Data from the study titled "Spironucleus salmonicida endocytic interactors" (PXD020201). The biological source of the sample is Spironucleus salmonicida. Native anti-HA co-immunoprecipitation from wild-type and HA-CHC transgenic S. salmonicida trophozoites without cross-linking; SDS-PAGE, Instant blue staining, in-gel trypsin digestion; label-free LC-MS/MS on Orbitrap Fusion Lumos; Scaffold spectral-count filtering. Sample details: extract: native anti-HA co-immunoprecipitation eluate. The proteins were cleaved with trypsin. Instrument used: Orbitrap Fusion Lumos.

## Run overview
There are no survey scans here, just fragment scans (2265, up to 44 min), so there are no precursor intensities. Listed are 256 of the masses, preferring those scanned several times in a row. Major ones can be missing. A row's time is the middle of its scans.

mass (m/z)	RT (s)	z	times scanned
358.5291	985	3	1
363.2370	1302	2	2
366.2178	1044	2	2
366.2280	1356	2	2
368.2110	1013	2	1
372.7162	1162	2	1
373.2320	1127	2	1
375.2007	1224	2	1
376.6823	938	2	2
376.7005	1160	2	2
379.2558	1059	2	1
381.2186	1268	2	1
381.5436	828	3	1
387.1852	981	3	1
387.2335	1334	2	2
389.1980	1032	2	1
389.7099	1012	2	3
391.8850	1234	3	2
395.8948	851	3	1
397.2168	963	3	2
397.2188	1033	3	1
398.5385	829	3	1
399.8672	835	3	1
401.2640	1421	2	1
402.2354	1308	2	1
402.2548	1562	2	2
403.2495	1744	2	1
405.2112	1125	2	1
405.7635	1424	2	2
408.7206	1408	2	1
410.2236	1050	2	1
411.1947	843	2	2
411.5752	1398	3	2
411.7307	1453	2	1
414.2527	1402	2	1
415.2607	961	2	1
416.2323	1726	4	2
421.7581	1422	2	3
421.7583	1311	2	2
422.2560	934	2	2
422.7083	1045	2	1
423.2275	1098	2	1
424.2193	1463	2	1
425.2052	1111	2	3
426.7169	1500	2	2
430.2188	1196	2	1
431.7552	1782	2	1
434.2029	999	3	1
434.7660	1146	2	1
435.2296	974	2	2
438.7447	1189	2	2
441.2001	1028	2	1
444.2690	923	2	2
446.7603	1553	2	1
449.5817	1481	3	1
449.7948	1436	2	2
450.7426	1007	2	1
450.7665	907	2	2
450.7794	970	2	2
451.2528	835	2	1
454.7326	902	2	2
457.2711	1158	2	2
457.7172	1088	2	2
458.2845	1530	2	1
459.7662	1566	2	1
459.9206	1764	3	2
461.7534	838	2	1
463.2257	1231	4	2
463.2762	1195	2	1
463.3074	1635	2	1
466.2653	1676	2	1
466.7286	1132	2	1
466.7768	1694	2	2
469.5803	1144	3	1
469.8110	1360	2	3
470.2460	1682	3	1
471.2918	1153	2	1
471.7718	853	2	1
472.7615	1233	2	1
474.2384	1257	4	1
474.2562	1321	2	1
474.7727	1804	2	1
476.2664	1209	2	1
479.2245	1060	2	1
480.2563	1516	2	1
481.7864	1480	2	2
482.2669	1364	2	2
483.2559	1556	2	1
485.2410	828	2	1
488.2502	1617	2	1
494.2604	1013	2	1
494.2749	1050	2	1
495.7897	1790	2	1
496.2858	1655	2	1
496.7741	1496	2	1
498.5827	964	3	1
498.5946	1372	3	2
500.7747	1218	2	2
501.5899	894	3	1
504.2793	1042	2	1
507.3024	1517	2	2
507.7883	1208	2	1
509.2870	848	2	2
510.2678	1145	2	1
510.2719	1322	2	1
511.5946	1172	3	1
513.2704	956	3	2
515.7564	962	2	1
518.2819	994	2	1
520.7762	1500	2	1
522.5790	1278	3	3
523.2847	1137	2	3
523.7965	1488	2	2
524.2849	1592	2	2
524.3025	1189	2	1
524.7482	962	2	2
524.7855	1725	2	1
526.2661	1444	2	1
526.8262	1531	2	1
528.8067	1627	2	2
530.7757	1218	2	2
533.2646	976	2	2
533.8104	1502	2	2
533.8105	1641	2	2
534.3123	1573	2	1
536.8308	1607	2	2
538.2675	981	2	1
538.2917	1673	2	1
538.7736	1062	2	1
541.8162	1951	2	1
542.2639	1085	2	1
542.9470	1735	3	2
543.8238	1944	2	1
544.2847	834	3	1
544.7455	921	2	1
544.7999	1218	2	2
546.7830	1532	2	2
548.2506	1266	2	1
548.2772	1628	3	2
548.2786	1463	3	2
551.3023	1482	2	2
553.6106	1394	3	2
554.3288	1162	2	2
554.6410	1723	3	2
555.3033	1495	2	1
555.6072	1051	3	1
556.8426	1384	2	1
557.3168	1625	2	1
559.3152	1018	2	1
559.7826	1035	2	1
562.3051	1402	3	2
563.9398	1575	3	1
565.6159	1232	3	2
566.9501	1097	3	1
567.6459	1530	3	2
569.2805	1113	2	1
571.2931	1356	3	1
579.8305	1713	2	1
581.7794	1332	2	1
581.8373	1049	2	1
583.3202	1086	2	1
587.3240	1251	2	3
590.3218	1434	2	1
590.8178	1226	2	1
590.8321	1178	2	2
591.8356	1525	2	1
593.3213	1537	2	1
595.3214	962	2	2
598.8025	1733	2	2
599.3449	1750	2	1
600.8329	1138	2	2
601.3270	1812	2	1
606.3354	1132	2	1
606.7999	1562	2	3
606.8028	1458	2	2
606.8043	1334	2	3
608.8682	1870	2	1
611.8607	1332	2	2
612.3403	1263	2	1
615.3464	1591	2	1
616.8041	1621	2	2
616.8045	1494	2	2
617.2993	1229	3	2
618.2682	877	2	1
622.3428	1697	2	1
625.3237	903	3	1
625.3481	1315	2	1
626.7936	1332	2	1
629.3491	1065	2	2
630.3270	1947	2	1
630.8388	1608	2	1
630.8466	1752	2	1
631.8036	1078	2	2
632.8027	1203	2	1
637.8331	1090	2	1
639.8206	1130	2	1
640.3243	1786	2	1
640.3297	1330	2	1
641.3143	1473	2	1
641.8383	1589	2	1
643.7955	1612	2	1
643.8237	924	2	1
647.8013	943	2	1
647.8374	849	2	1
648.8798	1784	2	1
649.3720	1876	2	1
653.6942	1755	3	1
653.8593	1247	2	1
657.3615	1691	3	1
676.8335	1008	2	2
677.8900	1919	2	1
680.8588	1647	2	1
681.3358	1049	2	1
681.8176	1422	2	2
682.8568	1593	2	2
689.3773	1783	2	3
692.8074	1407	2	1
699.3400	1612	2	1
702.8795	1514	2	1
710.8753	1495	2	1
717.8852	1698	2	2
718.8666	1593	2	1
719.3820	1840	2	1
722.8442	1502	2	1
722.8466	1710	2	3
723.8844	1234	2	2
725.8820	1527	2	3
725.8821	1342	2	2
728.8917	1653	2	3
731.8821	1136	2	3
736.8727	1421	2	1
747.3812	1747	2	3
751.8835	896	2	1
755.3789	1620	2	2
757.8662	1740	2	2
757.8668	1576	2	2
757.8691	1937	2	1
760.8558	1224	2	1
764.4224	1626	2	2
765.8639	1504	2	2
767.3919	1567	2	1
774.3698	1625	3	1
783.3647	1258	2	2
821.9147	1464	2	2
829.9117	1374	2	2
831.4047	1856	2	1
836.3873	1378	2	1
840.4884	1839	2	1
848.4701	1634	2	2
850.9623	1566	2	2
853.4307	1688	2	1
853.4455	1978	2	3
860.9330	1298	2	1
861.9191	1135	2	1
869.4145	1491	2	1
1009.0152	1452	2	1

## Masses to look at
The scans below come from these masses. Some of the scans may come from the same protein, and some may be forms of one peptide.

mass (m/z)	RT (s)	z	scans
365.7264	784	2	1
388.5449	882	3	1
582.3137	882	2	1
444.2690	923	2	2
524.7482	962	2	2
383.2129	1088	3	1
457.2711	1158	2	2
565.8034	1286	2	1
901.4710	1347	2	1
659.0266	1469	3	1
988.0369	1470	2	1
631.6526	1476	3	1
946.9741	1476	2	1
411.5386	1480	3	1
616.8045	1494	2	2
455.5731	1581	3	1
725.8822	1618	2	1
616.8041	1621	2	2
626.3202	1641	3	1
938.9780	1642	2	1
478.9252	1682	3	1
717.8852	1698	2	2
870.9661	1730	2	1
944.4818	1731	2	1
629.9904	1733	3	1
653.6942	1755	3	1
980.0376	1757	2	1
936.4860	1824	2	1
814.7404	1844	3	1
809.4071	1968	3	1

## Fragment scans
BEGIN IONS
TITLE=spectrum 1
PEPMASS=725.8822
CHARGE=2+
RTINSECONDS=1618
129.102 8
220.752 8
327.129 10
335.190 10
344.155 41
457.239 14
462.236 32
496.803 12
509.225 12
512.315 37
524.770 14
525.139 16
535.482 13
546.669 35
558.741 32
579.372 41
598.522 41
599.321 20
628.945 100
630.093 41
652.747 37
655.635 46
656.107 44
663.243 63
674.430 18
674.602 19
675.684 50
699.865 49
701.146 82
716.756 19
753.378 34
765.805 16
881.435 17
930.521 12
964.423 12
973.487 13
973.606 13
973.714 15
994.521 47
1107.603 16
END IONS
Putative peptide: TNQLIQAM[Oxidation]SLSTK [very likely]
From: Clathrin heavy chain (SS50377_14164, V6LQ88)
Assignments: 129.10 = y1-H2O | 327.13 = b3-NH3 | 335.19 = y3 | 344.16 = b3 | 457.24 = b4 | 753.38 = y7 | 881.44 = y8 | 930.52 = y9-CH4SO | 994.52 = y9 | 1107.60 = y10

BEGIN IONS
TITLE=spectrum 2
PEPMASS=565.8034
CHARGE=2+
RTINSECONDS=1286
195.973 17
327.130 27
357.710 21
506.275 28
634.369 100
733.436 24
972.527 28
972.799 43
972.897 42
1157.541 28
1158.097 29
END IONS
Putative peptide: [Gln->pyro-Glu]-QSQAVKLSMR [very likely]
From: Clathrin heavy chain (SS50377_14164, V6LQ88)
Assignments: 327.13 = b3 | 506.28 = y4 | 634.37 = y5 | 733.44 = y6

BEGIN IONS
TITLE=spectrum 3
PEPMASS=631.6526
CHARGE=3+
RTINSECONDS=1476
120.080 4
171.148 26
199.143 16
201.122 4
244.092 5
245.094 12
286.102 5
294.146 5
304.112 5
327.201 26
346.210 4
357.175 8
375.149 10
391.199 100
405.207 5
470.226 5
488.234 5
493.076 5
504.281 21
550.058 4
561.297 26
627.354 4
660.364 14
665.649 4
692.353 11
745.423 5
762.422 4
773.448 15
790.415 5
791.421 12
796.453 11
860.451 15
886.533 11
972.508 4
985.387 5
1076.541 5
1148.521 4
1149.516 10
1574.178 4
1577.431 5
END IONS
Putative peptide: VVFTQDQSQDLQIPM[Oxidation]K [very likely]
From: Clathrin heavy chain (SS50377_14164, V6LQ88)
Assignments: 120.08 = immonium F | 171.15 = a2 | 199.14 = b2 | 244.09 = internal QD | 245.09 = internal PM[Oxidation] | 294.15 = y2 | 327.20 = y3-CH4SO | 346.21 = b3 | 357.18 = internal QDL | 391.20 = y3 | 504.28 = y4 | 745.42 = y6 | 796.45 = y7-CH4SO | 860.45 = y7 | 1148.52 = b10
Likely interfering peptide: TSDALLVGVGGSGK (2+), giving 304.11 = b3 | 375.15 = b4 | 405.21 = y5 | 488.23 = b5 | 561.30 = y7 | 660.36 = y8 | 773.45 = y9 | 886.53 = y10

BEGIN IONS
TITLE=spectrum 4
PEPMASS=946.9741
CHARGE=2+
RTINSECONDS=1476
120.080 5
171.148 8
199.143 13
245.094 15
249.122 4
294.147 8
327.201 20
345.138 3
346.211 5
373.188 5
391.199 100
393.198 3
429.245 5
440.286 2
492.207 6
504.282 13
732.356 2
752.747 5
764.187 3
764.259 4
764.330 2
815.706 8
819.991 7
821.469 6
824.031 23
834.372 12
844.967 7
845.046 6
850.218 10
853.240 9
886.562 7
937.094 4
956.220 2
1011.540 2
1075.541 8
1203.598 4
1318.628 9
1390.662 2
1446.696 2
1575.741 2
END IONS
Same neutral mass as scan 3, in a different charge state and at about the same time. Shared peaks include that scan's b2, b3, y2, y3 and y4.
Putative peptide: VVFTQDQSQDLQIPM[Oxidation]K [near certain]
From: Clathrin heavy chain (SS50377_14164, V6LQ88)
Assignments: 120.08 = immonium F | 171.15 = a2 | 199.14 = b2 | 245.09 = internal PM[Oxidation] | 249.12 = internal FT | 294.15 = y2 | 327.20 = y3-CH4SO | 345.14 = internal TQD | 346.21 = b3 | 373.19 = y3-H2O | 391.20 = y3 | 429.25 = b4-H2O | 440.29 = y4-CH4SO | 492.21 = internal FTQD | 504.28 = y4 | 1011.54 = y9-CH4SO | 1075.54 = y9 | 1203.60 = y10 | 1318.63 = y11

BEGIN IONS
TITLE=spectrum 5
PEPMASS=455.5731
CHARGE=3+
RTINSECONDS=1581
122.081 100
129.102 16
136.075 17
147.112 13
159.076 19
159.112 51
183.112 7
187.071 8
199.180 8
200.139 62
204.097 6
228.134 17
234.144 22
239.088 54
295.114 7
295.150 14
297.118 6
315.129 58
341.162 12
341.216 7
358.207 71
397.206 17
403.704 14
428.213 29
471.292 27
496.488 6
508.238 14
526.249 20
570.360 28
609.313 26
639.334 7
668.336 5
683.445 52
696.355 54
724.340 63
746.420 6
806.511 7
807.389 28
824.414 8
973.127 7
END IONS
Putative peptide: DAQLIQGLEYSK [near certain]
From: Clathrin heavy chain (SS50377_14164, V6LQ88)
Assignments: 129.10 = y1-H2O | 136.08 = immonium Y | 147.11 = y1 | 159.08 = a2 | 187.07 = b2 | 234.14 = y2 | 297.12 = b3-H2O | 315.13 = b3 | 397.21 = y3 | 403.70 = y7-H2O++ | 428.21 = b4 | 508.24 = y4-H2O | 526.25 = y4 | 639.33 = y5 | 696.36 = y6 | 807.39 = y7-NH3 | 824.41 = y7

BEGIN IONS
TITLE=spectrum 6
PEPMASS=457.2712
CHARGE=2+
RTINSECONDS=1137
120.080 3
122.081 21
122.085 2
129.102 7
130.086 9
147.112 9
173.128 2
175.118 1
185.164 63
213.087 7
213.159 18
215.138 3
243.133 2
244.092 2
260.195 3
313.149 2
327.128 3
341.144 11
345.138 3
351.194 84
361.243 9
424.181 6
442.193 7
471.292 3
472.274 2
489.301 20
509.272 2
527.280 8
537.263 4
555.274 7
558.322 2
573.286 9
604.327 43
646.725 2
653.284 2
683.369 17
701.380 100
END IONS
Putative peptide: LVPDQTLK [near certain]
From: Clathrin heavy chain (SS50377_14164, V6LQ88)
Assignments: 129.10 = y1-H2O | 130.09 = y1-NH3 | 147.11 = y1 | 185.16 = a2 | 213.09 = internal PD | 213.16 = b2 | 215.14 = internal TL | 244.09 = internal DQ | 260.20 = y2 | 327.13 = internal DQT-H2O | 341.14 = internal PDQ | 345.14 = internal DQT | 351.19 = y6++ | 361.24 = y3 | 442.19 = internal PDQT | 471.29 = y4-H2O | 472.27 = y4-NH3 | 489.30 = y4 | 555.27 = internal PDQTL | 604.33 = y5 | 683.37 = y6-H2O | 701.38 = y6

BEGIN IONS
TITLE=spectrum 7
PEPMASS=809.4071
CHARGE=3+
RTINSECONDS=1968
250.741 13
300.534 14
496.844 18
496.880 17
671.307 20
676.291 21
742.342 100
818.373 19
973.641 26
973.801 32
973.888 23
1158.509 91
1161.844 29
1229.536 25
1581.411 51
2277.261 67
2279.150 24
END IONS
Putative peptide: QTFQIAINPAIAPNEFPMHMR [toss-up]
From: Clathrin heavy chain (SS50377_14164, V6LQ88), if the peptide is right
Assignments: 671.31 = y5 | 818.37 = y6 | 1158.51 = y9 | 1229.54 = y10

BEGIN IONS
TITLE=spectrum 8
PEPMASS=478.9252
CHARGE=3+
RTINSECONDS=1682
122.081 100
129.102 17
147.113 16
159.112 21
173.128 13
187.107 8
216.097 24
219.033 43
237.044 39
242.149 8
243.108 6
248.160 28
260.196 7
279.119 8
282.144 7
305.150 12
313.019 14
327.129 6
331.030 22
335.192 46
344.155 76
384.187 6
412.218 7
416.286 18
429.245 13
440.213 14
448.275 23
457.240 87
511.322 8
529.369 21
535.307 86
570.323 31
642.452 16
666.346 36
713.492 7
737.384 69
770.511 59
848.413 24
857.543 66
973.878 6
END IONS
Relative to scan 1, this peptide measures about 16.00 Da lighter. Shared peaks include scan 1's b3, b4 and y3. Shifted by that mass: scan 1's y7 to 737.38.
Putative peptide: TNQLIQAMSLSTK [near certain]
From: Clathrin heavy chain (SS50377_14164, V6LQ88)
Assignments: 129.10 = y1-H2O | 147.11 = y1 | 216.10 = b2 | 242.15 = internal QL | 243.11 = internal NQ | 248.16 = y2 | 327.13 = b3-NH3 | 335.19 = y3 | 344.16 = b3 | 429.25 = a4 | 440.21 = b4-NH3 | 448.28 = y4 | 457.24 = b4 | 535.31 = y5 | 570.32 = b5 | 666.35 = y6 | 737.38 = y7 | 848.41 = y8-NH3

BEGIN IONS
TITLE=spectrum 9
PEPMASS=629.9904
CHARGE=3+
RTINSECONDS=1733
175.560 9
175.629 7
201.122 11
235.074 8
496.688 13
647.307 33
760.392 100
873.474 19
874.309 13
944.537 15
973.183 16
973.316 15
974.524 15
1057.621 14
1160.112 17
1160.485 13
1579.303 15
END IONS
Putative peptide: M[Oxidation]SNPIQLNTILNTQER [very likely]
From: Clathrin heavy chain (SS50377_14164, V6LQ88)
Assignments: 235.07 = b2 | 647.31 = y5 | 760.39 = y6 | 873.47 = y7 | 974.52 = y8

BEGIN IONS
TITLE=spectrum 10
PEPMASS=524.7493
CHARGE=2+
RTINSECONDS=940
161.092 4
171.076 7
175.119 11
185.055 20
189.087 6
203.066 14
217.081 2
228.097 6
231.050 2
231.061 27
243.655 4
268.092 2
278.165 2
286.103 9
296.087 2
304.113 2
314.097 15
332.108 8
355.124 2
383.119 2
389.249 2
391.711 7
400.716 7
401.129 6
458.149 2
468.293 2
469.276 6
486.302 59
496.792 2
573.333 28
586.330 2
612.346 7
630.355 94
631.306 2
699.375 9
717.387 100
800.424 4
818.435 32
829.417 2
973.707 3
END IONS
Putative peptide: DDTSGSPTLR [near certain]
From: Clathrin heavy chain (SS50377_14164, V6LQ88)
Assignments: 161.09 = internal TS-CO | 171.08 = internal TS-H2O | 175.12 = y1 | 189.09 = internal TS | 203.07 = a2 | 217.08 = internal DT | 231.06 = b2 | 278.17 = y5-H2O++ | 304.11 = a3 | 314.10 = b3-H2O | 332.11 = b3 | 389.25 = y3 | 400.72 = y8-H2O++ | 401.13 = b4-H2O | 458.15 = b5-H2O | 468.29 = y4-H2O | 469.28 = y4-NH3 | 486.30 = y4 | 573.33 = y5 | 612.35 = y6-H2O | 630.36 = y6 | 699.38 = y7-H2O | 717.39 = y7 | 800.42 = y8-H2O | 818.44 = y8

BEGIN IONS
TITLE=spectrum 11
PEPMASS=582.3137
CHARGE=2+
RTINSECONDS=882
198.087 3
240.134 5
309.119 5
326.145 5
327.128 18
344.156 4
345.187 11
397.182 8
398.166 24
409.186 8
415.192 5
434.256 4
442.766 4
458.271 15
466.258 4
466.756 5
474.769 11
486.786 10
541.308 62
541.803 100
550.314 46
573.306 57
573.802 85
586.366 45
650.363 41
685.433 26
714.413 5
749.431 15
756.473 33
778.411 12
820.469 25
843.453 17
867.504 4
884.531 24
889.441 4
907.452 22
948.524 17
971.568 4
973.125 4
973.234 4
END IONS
Putative peptide: QSQAVKLSM[Oxidation]R [near certain]
From: Clathrin heavy chain (SS50377_14164, V6LQ88)
Assignments: 198.09 = b2-H2O | 326.15 = b3-H2O | 327.13 = b3-NH3 | 344.16 = b3 | 345.19 = y3-CH4SO | 397.18 = b4-H2O | 398.17 = b4-NH3 | 409.19 = y3 | 415.19 = b4 | 442.77 = y8-CH4SO++ | 458.27 = y4-CH4SO | 466.26 = y8-NH3++ | 474.77 = y8++ | 550.31 = precursor-CH4SO++ | 573.31 = precursor-H2O++ | 573.80 = precursor-NH3++ | 586.37 = y5-CH4SO | 650.36 = y5 | 685.43 = y6-CH4SO | 749.43 = y6 | 756.47 = y7-CH4SO | 820.47 = y7 | 884.53 = y8-CH4SO | 948.52 = y8 | 971.57 = y9-CH4SO

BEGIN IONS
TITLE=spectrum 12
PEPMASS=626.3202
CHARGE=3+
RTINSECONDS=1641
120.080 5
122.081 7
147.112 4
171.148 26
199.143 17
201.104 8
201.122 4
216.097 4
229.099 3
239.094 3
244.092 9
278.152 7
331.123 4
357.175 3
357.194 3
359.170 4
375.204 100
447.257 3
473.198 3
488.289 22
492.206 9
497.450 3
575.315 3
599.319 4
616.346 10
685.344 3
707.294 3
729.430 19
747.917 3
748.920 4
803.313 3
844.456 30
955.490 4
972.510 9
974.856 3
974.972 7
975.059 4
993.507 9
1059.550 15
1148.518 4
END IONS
Compared with scan 4, this peptide measures about 15.99 Da lighter. Recurring here: that scan's b2. Shifted by that mass: that scan's y2 to 278.15, y3 to 375.20, y4 to 488.29, y9 to 1059.55.
Putative peptide: VVFTQDQSQDLQIPMK [near certain]
From: Clathrin heavy chain (SS50377_14164, V6LQ88)
Assignments: 120.08 = immonium F | 147.11 = y1 | 171.15 = a2 | 199.14 = b2 | 201.10 = internal PM-CO | 216.10 = internal QS | 229.10 = internal PM | 244.09 = internal QD | 278.15 = y2 | 331.12 = internal DQS | 357.18 = internal QDL | 357.19 = y3-H2O | 375.20 = y3 | 447.26 = b4 | 473.20 = internal TQDQ | 488.29 = y4 | 492.21 = internal FTQD | 575.32 = b5 | 599.32 = y5-NH3 | 616.35 = y5 | 729.43 = y6 | 844.46 = y7 | 955.49 = y8-NH3 | 972.51 = y8 | 1059.55 = y9 | 1148.52 = b10

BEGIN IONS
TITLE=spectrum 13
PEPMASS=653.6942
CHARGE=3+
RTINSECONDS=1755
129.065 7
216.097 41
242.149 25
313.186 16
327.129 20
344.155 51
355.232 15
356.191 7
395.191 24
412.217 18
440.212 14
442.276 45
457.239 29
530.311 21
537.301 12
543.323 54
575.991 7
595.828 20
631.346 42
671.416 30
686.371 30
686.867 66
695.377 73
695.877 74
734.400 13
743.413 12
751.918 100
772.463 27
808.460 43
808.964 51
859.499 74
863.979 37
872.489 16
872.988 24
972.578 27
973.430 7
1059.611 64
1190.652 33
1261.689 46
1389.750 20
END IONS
Relative to scan 8, this peptide measures about 524.31 Da heavier. Shared peaks include scan 8's b2, b3 and b4. Shifted by that mass: that scan's y1 to 671.42 (y6 here), y2 to 772.46 (y7 here), y3 to 859.50 (y8 here), y4 to 972.58 (y9 here), y5 to 1059.61 (y10 here).
Putative peptide: TNQLIQAMSLSTKTPLGR [near certain]
From: Clathrin heavy chain (SS50377_14164, V6LQ88)
Assignments: 216.10 = b2 | 242.15 = internal QL | 313.19 = internal IQA | 327.13 = b3-NH3 | 344.16 = b3 | 355.23 = internal QLI | 356.19 = internal NQL | 440.21 = b4-NH3 | 442.28 = y4 | 457.24 = b4 | 530.31 = y10++ | 543.32 = y5 | 595.83 = y11++ | 631.35 = y12++ | 671.42 = y6 | 686.37 = y13-H2O++ | 686.87 = y13-NH3++ | 695.38 = y13++ | 695.88 = y13++ isotope | 743.41 = y14-NH3++ | 751.92 = y14++ | 772.46 = y7 | 808.46 = y15++ | 808.96 = y15++ isotope | 859.50 = y8 | 863.98 = y16-NH3++ | 872.49 = y16++ | 872.99 = y16++ isotope | 972.58 = y9 | 1059.61 = y10 | 1190.65 = y11 | 1261.69 = y12 | 1389.75 = y13

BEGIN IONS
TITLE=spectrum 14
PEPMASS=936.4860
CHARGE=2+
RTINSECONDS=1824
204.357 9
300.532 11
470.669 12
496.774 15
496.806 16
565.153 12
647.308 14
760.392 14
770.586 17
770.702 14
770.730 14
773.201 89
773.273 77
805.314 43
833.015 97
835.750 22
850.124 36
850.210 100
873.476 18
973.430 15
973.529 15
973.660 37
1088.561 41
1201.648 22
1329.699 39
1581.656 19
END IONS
Against scan 9, the neutral mass is about 15.99 Da lighter. The peaks in common include that scan's y5, y6 and y7.
Putative peptide: MSNPIQLNTILNTQER [very likely]
From: Clathrin heavy chain (SS50377_14164, V6LQ88)
Assignments: 647.31 = y5 | 760.39 = y6 | 873.48 = y7 | 1088.56 = y9 | 1201.65 = y10 | 1329.70 = y11

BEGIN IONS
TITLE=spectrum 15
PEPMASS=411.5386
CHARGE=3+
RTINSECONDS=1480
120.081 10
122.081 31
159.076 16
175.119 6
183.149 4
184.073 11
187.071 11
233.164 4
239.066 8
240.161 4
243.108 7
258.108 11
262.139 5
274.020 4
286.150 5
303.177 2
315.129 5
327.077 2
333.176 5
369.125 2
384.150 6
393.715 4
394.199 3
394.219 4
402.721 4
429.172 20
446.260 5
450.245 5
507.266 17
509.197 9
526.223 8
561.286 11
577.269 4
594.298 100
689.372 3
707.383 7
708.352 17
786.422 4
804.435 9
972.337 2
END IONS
Putative peptide: DAAGNPLSGFQR [near certain]
From: Clathrin heavy chain (SS50377_14164, V6LQ88)
Assignments: 120.08 = immonium F | 159.08 = a2 | 175.12 = y1 | 187.07 = b2 | 243.11 = internal AGN | 258.11 = b3 | 286.15 = y2-NH3 | 303.18 = y2 | 315.13 = b4 | 393.72 = y7-H2O++ | 402.72 = y7++ | 429.17 = b5 | 450.25 = y3 | 507.27 = y4 | 509.20 = b6-NH3 | 526.22 = b6 | 577.27 = y5-NH3 | 594.30 = y5 | 689.37 = y6-H2O | 707.38 = y6 | 786.42 = y7-H2O | 804.44 = y7

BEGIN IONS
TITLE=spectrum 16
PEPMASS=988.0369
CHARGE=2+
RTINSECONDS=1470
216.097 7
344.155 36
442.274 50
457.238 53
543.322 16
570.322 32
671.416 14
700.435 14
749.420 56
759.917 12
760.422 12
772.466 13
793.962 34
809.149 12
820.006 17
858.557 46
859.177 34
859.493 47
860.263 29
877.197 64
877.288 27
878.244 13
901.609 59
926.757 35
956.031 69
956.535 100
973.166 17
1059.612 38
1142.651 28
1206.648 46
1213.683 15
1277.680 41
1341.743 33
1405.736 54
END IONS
Relative to scan 13, this peptide measures about 16.00 Da heavier. Recurring here: scan 13's b3, b4, y4, y5, y6, y7, y8 and y10. Shifted by that mass, divided by the ion's charge: scan 13's y11 to 1206.65, y12 to 1277.68, y13 to 1405.74, y14++ to 759.92.
Putative peptide: TNQLIQAM[Oxidation]SLSTKTPLGR [near certain]
From: Clathrin heavy chain (SS50377_14164, V6LQ88)
Assignments: 216.10 = b2 | 344.16 = b3 | 442.27 = y4 | 457.24 = b4 | 543.32 = y5 | 570.32 = b5 | 671.42 = y6 | 759.92 = y14++ | 760.42 = y14++ isotope | 772.47 = y7 | 859.49 = y8 | 956.03 = precursor-CH4SO++ | 956.54 = precursor-CH4SO++ isotope | 1059.61 = y10 | 1142.65 = y11-CH4SO | 1206.65 = y11 | 1213.68 = y12-CH4SO | 1277.68 = y12 | 1341.74 = y13-CH4SO | 1405.74 = y13

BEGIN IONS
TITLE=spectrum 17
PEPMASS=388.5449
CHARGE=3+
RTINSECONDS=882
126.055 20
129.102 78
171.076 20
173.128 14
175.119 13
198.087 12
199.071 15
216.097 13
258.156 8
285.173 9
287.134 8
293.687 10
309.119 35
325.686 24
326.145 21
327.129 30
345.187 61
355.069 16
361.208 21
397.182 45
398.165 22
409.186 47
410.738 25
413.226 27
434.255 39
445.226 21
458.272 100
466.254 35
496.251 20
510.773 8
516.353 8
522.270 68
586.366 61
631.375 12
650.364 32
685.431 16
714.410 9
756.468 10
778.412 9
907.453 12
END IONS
Putative peptide: QSQAVKLSM[Oxidation]R [near certain]
From: Clathrin heavy chain (SS50377_14164, V6LQ88)
Assignments: 175.12 = y1 | 198.09 = b2-H2O | 199.07 = b2-NH3 | 216.10 = b2 | 258.16 = y2-CH4SO | 287.13 = internal SQA | 293.69 = y5-CH4SO++ | 325.69 = y5++ | 326.15 = b3-H2O | 327.13 = b3-NH3 | 345.19 = y3-CH4SO | 397.18 = b4-H2O | 398.17 = b4-NH3 | 409.19 = y3 | 410.74 = y7++ | 413.23 = b8-NH3++ | 458.27 = y4-CH4SO | 466.25 = y8-NH3++ | 496.25 = b5-H2O | 522.27 = y4 | 586.37 = y5-CH4SO | 650.36 = y5 | 685.43 = y6-CH4SO | 756.47 = y7-CH4SO

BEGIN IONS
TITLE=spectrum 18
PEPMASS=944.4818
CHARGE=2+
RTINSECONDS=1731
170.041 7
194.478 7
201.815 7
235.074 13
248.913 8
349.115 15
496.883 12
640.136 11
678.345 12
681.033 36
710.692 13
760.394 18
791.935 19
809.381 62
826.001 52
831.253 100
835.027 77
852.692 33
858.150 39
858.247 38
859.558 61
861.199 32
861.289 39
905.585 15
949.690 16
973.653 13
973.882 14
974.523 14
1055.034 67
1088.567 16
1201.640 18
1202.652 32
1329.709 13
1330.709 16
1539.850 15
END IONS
The same neutral mass as scan 9, in a different charge state and at about the same time. Shared peaks include that scan's b2, y6 and y8.
Putative peptide: M[Oxidation]SNPIQLNTILNTQER [very likely]
From: Clathrin heavy chain (SS50377_14164, V6LQ88)
Assignments: 235.07 = b2 | 349.12 = b3 | 760.39 = y6 | 974.52 = y8 | 1088.57 = y9 | 1201.64 = y10 | 1329.71 = y11 | 1330.71 = y11 isotope | 1539.85 = y13

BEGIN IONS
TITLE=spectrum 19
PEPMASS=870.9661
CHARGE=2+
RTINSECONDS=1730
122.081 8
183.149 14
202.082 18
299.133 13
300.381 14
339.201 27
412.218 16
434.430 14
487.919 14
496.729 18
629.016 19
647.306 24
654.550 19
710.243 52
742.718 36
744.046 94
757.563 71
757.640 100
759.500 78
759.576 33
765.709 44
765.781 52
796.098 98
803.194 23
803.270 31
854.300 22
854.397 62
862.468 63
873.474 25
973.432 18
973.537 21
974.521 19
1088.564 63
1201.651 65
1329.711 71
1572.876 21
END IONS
Against scan 14, the neutral mass is about 131.04 Da lighter. The peaks in common include that scan's y5, y7, y9, y10 and y11.
Putative peptide: SNPIQLNTILNTQER [near certain]
From: Clathrin heavy chain (SS50377_14164, V6LQ88)
Assignments: 202.08 = b2 | 299.13 = b3 | 339.20 = internal PIQ | 412.22 = b4 | 647.31 = y5 | 873.47 = y7 | 974.52 = y8 | 1088.56 = y9 | 1201.65 = y10 | 1329.71 = y11

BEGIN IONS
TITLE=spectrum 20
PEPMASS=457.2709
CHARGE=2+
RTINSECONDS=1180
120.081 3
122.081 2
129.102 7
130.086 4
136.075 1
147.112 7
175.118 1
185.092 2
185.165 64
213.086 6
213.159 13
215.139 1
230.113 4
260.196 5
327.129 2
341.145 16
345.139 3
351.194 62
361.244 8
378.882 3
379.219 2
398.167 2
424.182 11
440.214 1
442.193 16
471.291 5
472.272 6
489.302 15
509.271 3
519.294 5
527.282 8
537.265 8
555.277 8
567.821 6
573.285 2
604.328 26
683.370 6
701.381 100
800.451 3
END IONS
The same precursor as scan 6. The peaks in common include scan 6's b2, y1, y2, y3, y4, y5, y6 and y6++.
Putative peptide: LVPDQTLK [near certain]
From: Clathrin heavy chain (SS50377_14164, V6LQ88)
Assignments: 129.10 = y1-H2O | 130.09 = y1-NH3 | 147.11 = y1 | 185.09 = internal PD-CO | 185.17 = a2 | 213.09 = internal PD | 213.16 = b2 | 215.14 = internal TL | 230.11 = internal QT | 260.20 = y2 | 327.13 = internal DQT-H2O | 341.15 = internal PDQ | 345.14 = internal DQT | 351.19 = y6++ | 361.24 = y3 | 440.21 = internal VPDQ | 442.19 = internal PDQT | 471.29 = y4-H2O | 472.27 = y4-NH3 | 489.30 = y4 | 555.28 = internal PDQTL | 604.33 = y5 | 683.37 = y6-H2O | 701.38 = y6 | 800.45 = y7

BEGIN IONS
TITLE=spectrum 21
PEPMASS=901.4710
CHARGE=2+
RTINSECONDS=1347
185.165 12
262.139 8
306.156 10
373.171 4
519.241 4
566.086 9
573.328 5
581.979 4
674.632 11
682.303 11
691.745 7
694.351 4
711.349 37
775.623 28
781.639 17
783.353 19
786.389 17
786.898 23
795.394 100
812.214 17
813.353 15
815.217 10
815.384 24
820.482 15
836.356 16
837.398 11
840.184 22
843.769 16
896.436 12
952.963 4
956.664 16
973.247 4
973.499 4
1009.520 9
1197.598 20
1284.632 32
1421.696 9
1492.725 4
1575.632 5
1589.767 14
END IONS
Putative peptide: VIPAHSSTLLTYQEDK [near certain]
From: Clathrin heavy chain (SS50377_14164, V6LQ88)
Assignments: 185.17 = a2 | 262.14 = y2 | 306.16 = internal PAH | 373.17 = y3-H2O | 519.24 = y4 | 682.30 = y5 | 711.35 = y12++ | 783.35 = y6 | 786.39 = y14-H2O++ | 786.90 = y14-H2O++ isotope | 795.39 = y14++ | 896.44 = y7 | 1009.52 = y8 | 1197.60 = y10 | 1284.63 = y11 | 1421.70 = y12 | 1492.73 = y13 | 1589.77 = y14

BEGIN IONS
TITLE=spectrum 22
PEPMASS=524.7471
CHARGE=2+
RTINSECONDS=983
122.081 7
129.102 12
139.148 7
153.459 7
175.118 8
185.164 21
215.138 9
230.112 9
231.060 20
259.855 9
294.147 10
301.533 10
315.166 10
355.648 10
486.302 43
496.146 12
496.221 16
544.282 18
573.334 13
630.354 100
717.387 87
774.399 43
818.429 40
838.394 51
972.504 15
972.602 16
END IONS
The same precursor as scan 10. Shared peaks include that scan's b2, y1, y4, y5, y6, y7 and y8.
Putative peptide: DDTSGSPTLR [near certain]
From: Clathrin heavy chain (SS50377_14164, V6LQ88)
Assignments: 175.12 = y1 | 215.14 = internal TL | 231.06 = b2 | 486.30 = y4 | 573.33 = y5 | 630.35 = y6 | 717.39 = y7 | 818.43 = y8

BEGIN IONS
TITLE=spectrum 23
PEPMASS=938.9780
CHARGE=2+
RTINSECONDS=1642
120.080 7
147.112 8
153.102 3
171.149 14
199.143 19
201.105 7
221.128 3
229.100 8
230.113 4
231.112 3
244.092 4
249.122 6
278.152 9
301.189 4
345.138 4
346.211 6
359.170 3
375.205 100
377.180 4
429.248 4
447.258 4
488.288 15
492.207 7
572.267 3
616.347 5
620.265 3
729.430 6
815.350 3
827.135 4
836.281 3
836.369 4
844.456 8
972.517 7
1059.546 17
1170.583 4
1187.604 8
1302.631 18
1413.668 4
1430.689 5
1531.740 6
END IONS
The same neutral mass as scan 12, in a different charge state and at about the same time. Recurring here: that scan's y2, y3, y4, y5, y6, y7, y8 and y9.
Putative peptide: VVFTQDQSQDLQIPMK [near certain]
From: Clathrin heavy chain (SS50377_14164, V6LQ88)
Assignments: 120.08 = immonium F | 147.11 = y1 | 171.15 = a2 | 199.14 = b2 | 201.11 = internal PM-CO | 221.13 = internal FT-CO | 229.10 = internal PM | 230.11 = internal TQ | 231.11 = internal FT-H2O | 244.09 = internal QD | 249.12 = internal FT | 278.15 = y2 | 345.14 = internal TQD | 346.21 = b3 | 359.17 = internal FTQ-H2O | 375.21 = y3 | 377.18 = internal FTQ | 429.25 = b4-H2O | 447.26 = b4 | 488.29 = y4 | 492.21 = internal FTQD | 616.35 = y5 | 729.43 = y6 | 844.46 = y7 | 972.52 = y8 | 1059.55 = y9 | 1170.58 = y10-NH3 | 1187.60 = y10 | 1302.63 = y11 | 1413.67 = y12-NH3 | 1430.69 = y12 | 1531.74 = y13

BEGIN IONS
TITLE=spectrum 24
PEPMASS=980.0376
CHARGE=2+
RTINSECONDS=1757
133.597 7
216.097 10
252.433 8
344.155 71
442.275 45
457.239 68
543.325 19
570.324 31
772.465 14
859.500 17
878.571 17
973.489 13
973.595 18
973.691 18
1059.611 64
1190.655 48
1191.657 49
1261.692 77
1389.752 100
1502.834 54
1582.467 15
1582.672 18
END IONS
The same neutral mass as scan 13, at another charge and at about the same time. Shared peaks include scan 13's y4, y5, y7, y8, y10, y11, y12 and y13.
Putative peptide: TNQLIQAMSLSTKTPLGR [near certain]
From: Clathrin heavy chain (SS50377_14164, V6LQ88)
Assignments: 216.10 = b2 | 344.16 = b3 | 442.28 = y4 | 457.24 = b4 | 543.33 = y5 | 570.32 = b5 | 772.47 = y7 | 859.50 = y8 | 1059.61 = y10 | 1190.66 = y11 | 1191.66 = y11 isotope | 1261.69 = y12 | 1389.75 = y13 | 1502.83 = y14

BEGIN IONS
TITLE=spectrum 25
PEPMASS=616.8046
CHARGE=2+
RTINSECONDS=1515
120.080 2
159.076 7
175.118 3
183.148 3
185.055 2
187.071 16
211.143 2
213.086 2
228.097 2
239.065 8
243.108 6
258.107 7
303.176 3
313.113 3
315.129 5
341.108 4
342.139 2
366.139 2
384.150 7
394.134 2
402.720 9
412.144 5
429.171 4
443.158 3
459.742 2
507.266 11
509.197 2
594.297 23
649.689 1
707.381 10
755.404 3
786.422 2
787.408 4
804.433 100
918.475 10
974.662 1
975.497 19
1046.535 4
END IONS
Same neutral mass as scan 15, in a different charge state. Shared peaks include scan 15's b5, y1, y2, y4, y5, y6, y7 and y7++.
Putative peptide: DAAGNPLSGFQR [near certain]
From: Clathrin heavy chain (SS50377_14164, V6LQ88)
Assignments: 120.08 = immonium F | 159.08 = a2 | 175.12 = y1 | 183.15 = internal PL-CO | 187.07 = b2 | 211.14 = internal PL | 243.11 = internal AGN | 258.11 = b3 | 303.18 = y2 | 315.13 = b4 | 402.72 = y7++ | 412.14 = b5-NH3 | 429.17 = b5 | 459.74 = y8++ | 507.27 = y4 | 509.20 = b6-NH3 | 594.30 = y5 | 707.38 = y6 | 786.42 = y7-H2O | 787.41 = y7-NH3 | 804.43 = y7 | 918.48 = y8 | 975.50 = y9 | 1046.54 = y10

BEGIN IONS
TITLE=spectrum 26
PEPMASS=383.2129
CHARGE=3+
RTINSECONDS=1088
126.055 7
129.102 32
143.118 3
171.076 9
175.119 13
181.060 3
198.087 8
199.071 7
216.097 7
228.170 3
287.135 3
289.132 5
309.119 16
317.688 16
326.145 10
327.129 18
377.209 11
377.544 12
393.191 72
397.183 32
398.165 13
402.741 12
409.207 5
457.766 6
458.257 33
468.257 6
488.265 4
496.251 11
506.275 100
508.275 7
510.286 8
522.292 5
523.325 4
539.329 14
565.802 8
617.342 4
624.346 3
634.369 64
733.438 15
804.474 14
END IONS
Compared with scan 11, the neutral mass is about 16.00 Da lighter. Moved by the same mass: that scan's y3 to 393.19, y5 to 634.37, y6 to 733.44, y7 to 804.47.
Putative peptide: QSQAVKLSMR [near certain]
From: Clathrin heavy chain (SS50377_14164, V6LQ88)
Assignments: 175.12 = y1 | 198.09 = b2-H2O | 199.07 = b2-NH3 | 216.10 = b2 | 228.17 = internal VK | 287.14 = internal SQA | 289.13 = y2-NH3 | 317.69 = y5++ | 326.15 = b3-H2O | 327.13 = b3-NH3 | 377.21 = precursor-H2O+++ | 377.54 = precursor-H2O+++ isotope | 393.19 = y3 | 397.18 = b4-H2O | 398.17 = b4-NH3 | 402.74 = y7++ | 457.77 = y8-H2O++ | 458.26 = y8-NH3++ | 488.27 = y4-H2O | 496.25 = b5-H2O | 506.28 = y4 | 510.29 = y9++ | 617.34 = y5-NH3 | 624.35 = b6-H2O | 634.37 = y5 | 733.44 = y6 | 804.47 = y7

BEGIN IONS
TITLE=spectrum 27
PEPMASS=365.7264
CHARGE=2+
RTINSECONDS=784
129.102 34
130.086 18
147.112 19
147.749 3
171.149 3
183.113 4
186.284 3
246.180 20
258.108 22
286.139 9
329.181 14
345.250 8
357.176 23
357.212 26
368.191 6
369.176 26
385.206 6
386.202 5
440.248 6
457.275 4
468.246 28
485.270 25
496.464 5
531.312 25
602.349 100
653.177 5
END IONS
Putative peptide: KAADVVK [near certain]
From: Clathrin heavy chain (SS50377_14164, V6LQ88)
Assignments: 129.10 = y1-H2O | 130.09 = y1-NH3 | 147.11 = y1 | 183.11 = b2-NH3 | 246.18 = y2 | 258.11 = internal AAD | 286.14 = internal ADV | 345.25 = y3 | 357.18 = internal AADV | 357.21 = precursor-NH3++ | 368.19 = b4-H2O | 369.18 = b4-NH3 | 385.21 = internal ADVV | 386.20 = b4 | 457.28 = a5 | 468.25 = b5-NH3 | 485.27 = b5 | 531.31 = y5 | 602.35 = y6

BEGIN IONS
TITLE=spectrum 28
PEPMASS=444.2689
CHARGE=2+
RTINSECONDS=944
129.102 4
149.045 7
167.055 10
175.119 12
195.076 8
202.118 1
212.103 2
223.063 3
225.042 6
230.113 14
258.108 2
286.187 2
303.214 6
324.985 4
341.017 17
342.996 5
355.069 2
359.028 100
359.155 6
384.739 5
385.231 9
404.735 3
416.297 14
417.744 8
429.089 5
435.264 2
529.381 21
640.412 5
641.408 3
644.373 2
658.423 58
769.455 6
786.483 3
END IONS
Putative peptide: TQEILKR [likely]; alternatively TQEIIKR [long shot]
From: Clathrin heavy chain (SS50377_14164, V6LQ88)
Assignments (first sequence): 175.12 = y1 | 202.12 = a2 | 212.10 = b2-H2O | 230.11 = b2 | 258.11 = internal QE | 286.19 = y2-NH3 | 303.21 = y2 | 359.16 = b3 | 384.74 = y6-H2O++ | 385.23 = y6-NH3++ | 416.30 = y3 | 435.26 = precursor-H2O++ | 529.38 = y4 | 640.41 = y5-H2O | 658.42 = y5 | 769.46 = y6-NH3 | 786.48 = y6

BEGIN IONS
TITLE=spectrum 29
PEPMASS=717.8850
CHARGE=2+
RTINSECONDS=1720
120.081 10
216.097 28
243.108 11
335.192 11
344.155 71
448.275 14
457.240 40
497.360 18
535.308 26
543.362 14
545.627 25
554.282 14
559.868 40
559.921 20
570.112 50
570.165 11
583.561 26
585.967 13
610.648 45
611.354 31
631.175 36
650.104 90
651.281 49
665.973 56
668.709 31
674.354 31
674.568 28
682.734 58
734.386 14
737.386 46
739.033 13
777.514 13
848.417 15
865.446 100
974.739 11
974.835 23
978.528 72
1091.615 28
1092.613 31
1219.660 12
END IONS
The same neutral mass as scan 8, at another charge. Shared peaks include scan 8's b2, b3, b4, y3, y4, y5 and y7.
Putative peptide: TNQLIQAMSLSTK [near certain]
From: Clathrin heavy chain (SS50377_14164, V6LQ88)
Assignments: 216.10 = b2 | 335.19 = y3 | 344.16 = b3 | 448.28 = y4 | 457.24 = b4 | 535.31 = y5 | 737.39 = y7 | 848.42 = y8-NH3 | 865.45 = y8 | 978.53 = y9 | 1091.62 = y10 | 1092.61 = y10 isotope | 1219.66 = y11

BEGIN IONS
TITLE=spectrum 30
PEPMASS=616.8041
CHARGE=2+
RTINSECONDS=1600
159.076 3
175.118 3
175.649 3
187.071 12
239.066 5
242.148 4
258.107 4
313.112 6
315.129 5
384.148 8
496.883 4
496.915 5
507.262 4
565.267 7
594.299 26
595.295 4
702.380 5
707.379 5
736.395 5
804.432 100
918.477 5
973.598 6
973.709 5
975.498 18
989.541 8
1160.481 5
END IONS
The same neutral mass as scan 15, in a different charge state, but 2 min later. The peaks in common include that scan's b2, b3, b4, y1, y4, y5, y6 and y7.
Putative peptide: DAAGNPLSGFQR [near certain]
From: Clathrin heavy chain (SS50377_14164, V6LQ88)
Assignments: 159.08 = a2 | 175.12 = y1 | 187.07 = b2 | 258.11 = b3 | 315.13 = b4 | 507.26 = y4 | 594.30 = y5 | 707.38 = y6 | 804.43 = y7 | 918.48 = y8 | 975.50 = y9

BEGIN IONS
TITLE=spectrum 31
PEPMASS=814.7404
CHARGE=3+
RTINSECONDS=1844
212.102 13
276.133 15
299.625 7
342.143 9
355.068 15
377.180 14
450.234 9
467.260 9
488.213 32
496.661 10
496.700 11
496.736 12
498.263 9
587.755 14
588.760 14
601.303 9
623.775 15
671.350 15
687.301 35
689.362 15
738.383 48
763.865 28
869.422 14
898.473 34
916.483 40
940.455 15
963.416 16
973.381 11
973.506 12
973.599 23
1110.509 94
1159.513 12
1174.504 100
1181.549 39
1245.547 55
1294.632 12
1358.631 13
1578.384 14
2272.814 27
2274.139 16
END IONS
Putative peptide: QTFQIAINPAIAPNEFPM[Oxidation]HMR [toss-up]; alternatively QTFQIAINPAIAPNEFPMHM[Oxidation]R [toss-up]
From: Clathrin heavy chain (SS50377_14164, V6LQ88)
Assignments (first sequence): 212.10 = b2-H2O | 276.13 = internal FQ | 377.18 = b3 | 488.21 = b4-NH3 | 587.76 = y9++ | 601.30 = b5-NH3 | 671.35 = b6-H2O | 687.30 = y5 | 689.36 = b6 | 763.87 = y13++ | 898.47 = b8-H2O | 916.48 = b8 | 963.42 = y7 | 1110.51 = y9-CH4SO | 1174.50 = y9 | 1181.55 = y10-CH4SO | 1245.55 = y10 | 1294.63 = y11-CH4SO | 1358.63 = y11

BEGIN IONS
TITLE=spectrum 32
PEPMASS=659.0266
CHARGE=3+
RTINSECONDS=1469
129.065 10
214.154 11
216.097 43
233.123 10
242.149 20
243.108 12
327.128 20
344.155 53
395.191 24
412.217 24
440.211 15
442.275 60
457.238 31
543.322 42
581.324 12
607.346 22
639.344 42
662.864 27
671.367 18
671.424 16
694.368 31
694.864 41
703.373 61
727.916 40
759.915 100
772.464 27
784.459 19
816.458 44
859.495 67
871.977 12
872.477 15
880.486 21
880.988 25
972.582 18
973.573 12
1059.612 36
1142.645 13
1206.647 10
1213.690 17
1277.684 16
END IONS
The same neutral mass as scan 16, in a different charge state and at about the same time. Shared peaks include scan 16's y4, y5, y7, y8, y10, y11, y12 and y14++.
Putative peptide: TNQLIQAM[Oxidation]SLSTKTPLGR [near certain]
From: Clathrin heavy chain (SS50377_14164, V6LQ88)
Assignments: 214.15 = internal QL-CO | 216.10 = b2 | 242.15 = internal QL | 243.11 = internal NQ | 327.13 = b3-NH3 | 344.16 = b3 | 440.21 = b4-NH3 | 442.28 = y4 | 457.24 = b4 | 543.32 = y5 | 607.35 = y12-CH4SO++ | 639.34 = y12++ | 694.37 = y13-H2O++ | 694.86 = y13-NH3++ | 703.37 = y13++ | 727.92 = y14-CH4SO++ | 759.92 = y14++ | 772.46 = y7 | 784.46 = y15-CH4SO++ | 816.46 = y15++ | 859.50 = y8 | 871.98 = y16-NH3++ | 872.48 = y16-NH3++ isotope | 880.49 = y16++ | 880.99 = y16++ isotope | 972.58 = y9 | 1059.61 = y10 | 1142.65 = y11-CH4SO | 1206.65 = y11 | 1213.69 = y12-CH4SO | 1277.68 = y12

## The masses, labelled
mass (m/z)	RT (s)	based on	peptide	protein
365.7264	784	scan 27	KAADVVK	Clathrin heavy chain (V6LQ88)
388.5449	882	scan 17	QSQAVKLSM[Oxidation]R	Clathrin heavy chain (V6LQ88)
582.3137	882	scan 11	QSQAVKLSM[Oxidation]R	Clathrin heavy chain (V6LQ88)
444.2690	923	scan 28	TQEILKR (I or L uncertain)	Clathrin heavy chain (V6LQ88)
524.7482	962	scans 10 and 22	DDTSGSPTLR	Clathrin heavy chain (V6LQ88)
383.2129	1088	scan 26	QSQAVKLSMR	Clathrin heavy chain (V6LQ88)
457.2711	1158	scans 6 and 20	LVPDQTLK	Clathrin heavy chain (V6LQ88)
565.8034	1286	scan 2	[Gln->pyro-Glu]-QSQAVKLSMR	Clathrin heavy chain (V6LQ88)
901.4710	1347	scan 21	VIPAHSSTLLTYQEDK	Clathrin heavy chain (V6LQ88)
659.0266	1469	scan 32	TNQLIQAM[Oxidation]SLSTKTPLGR	Clathrin heavy chain (V6LQ88)
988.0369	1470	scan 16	TNQLIQAM[Oxidation]SLSTKTPLGR	Clathrin heavy chain (V6LQ88)
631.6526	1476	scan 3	VVFTQDQSQDLQIPM[Oxidation]K	Clathrin heavy chain (V6LQ88)
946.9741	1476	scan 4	VVFTQDQSQDLQIPM[Oxidation]K	Clathrin heavy chain (V6LQ88)
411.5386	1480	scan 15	DAAGNPLSGFQR	Clathrin heavy chain (V6LQ88)
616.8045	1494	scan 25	DAAGNPLSGFQR	Clathrin heavy chain (V6LQ88)
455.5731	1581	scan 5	DAQLIQGLEYSK	Clathrin heavy chain (V6LQ88)
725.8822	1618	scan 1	TNQLIQAM[Oxidation]SLSTK	Clathrin heavy chain (V6LQ88)
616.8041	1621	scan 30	DAAGNPLSGFQR	Clathrin heavy chain (V6LQ88)
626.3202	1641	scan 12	VVFTQDQSQDLQIPMK	Clathrin heavy chain (V6LQ88)
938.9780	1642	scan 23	VVFTQDQSQDLQIPMK	Clathrin heavy chain (V6LQ88)
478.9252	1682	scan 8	TNQLIQAMSLSTK	Clathrin heavy chain (V6LQ88)
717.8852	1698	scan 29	TNQLIQAMSLSTK	Clathrin heavy chain (V6LQ88)
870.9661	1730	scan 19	SNPIQLNTILNTQER	Clathrin heavy chain (V6LQ88)
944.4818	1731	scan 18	M[Oxidation]SNPIQLNTILNTQER	Clathrin heavy chain (V6LQ88)
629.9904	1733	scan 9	M[Oxidation]SNPIQLNTILNTQER	Clathrin heavy chain (V6LQ88)
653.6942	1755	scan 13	TNQLIQAMSLSTKTPLGR	Clathrin heavy chain (V6LQ88)
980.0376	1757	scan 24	TNQLIQAMSLSTKTPLGR	Clathrin heavy chain (V6LQ88)
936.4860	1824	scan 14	MSNPIQLNTILNTQER	Clathrin heavy chain (V6LQ88)
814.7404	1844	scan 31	QTFQIAINPAIAPNEFPM[Oxidation]HMR (site uncertain)	Clathrin heavy chain (V6LQ88)
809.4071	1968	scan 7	QTFQIAINPAIAPNEFPMHMR (uncertain)	Clathrin heavy chain (V6LQ88), if the peptide is right

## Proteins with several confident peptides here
- Scans 1, 2, 3, 4, 5, 6, 8, 9, 10, 11, 12, 13, 14, 15, 16, 17, 18, 19, 20, 21, 22, 23, 24, 25, 26, 27, 28, 29, 30, 31 and 32: 14 peptides of Clathrin heavy chain (SS50377_14164, V6LQ88). These scans cover residues 1-24, 40-65, 83-100, 146-157, 198-213, 245-277, 356-365, 390-396 and 405-411 of its 1865 residues. Scan 7 may belong here too.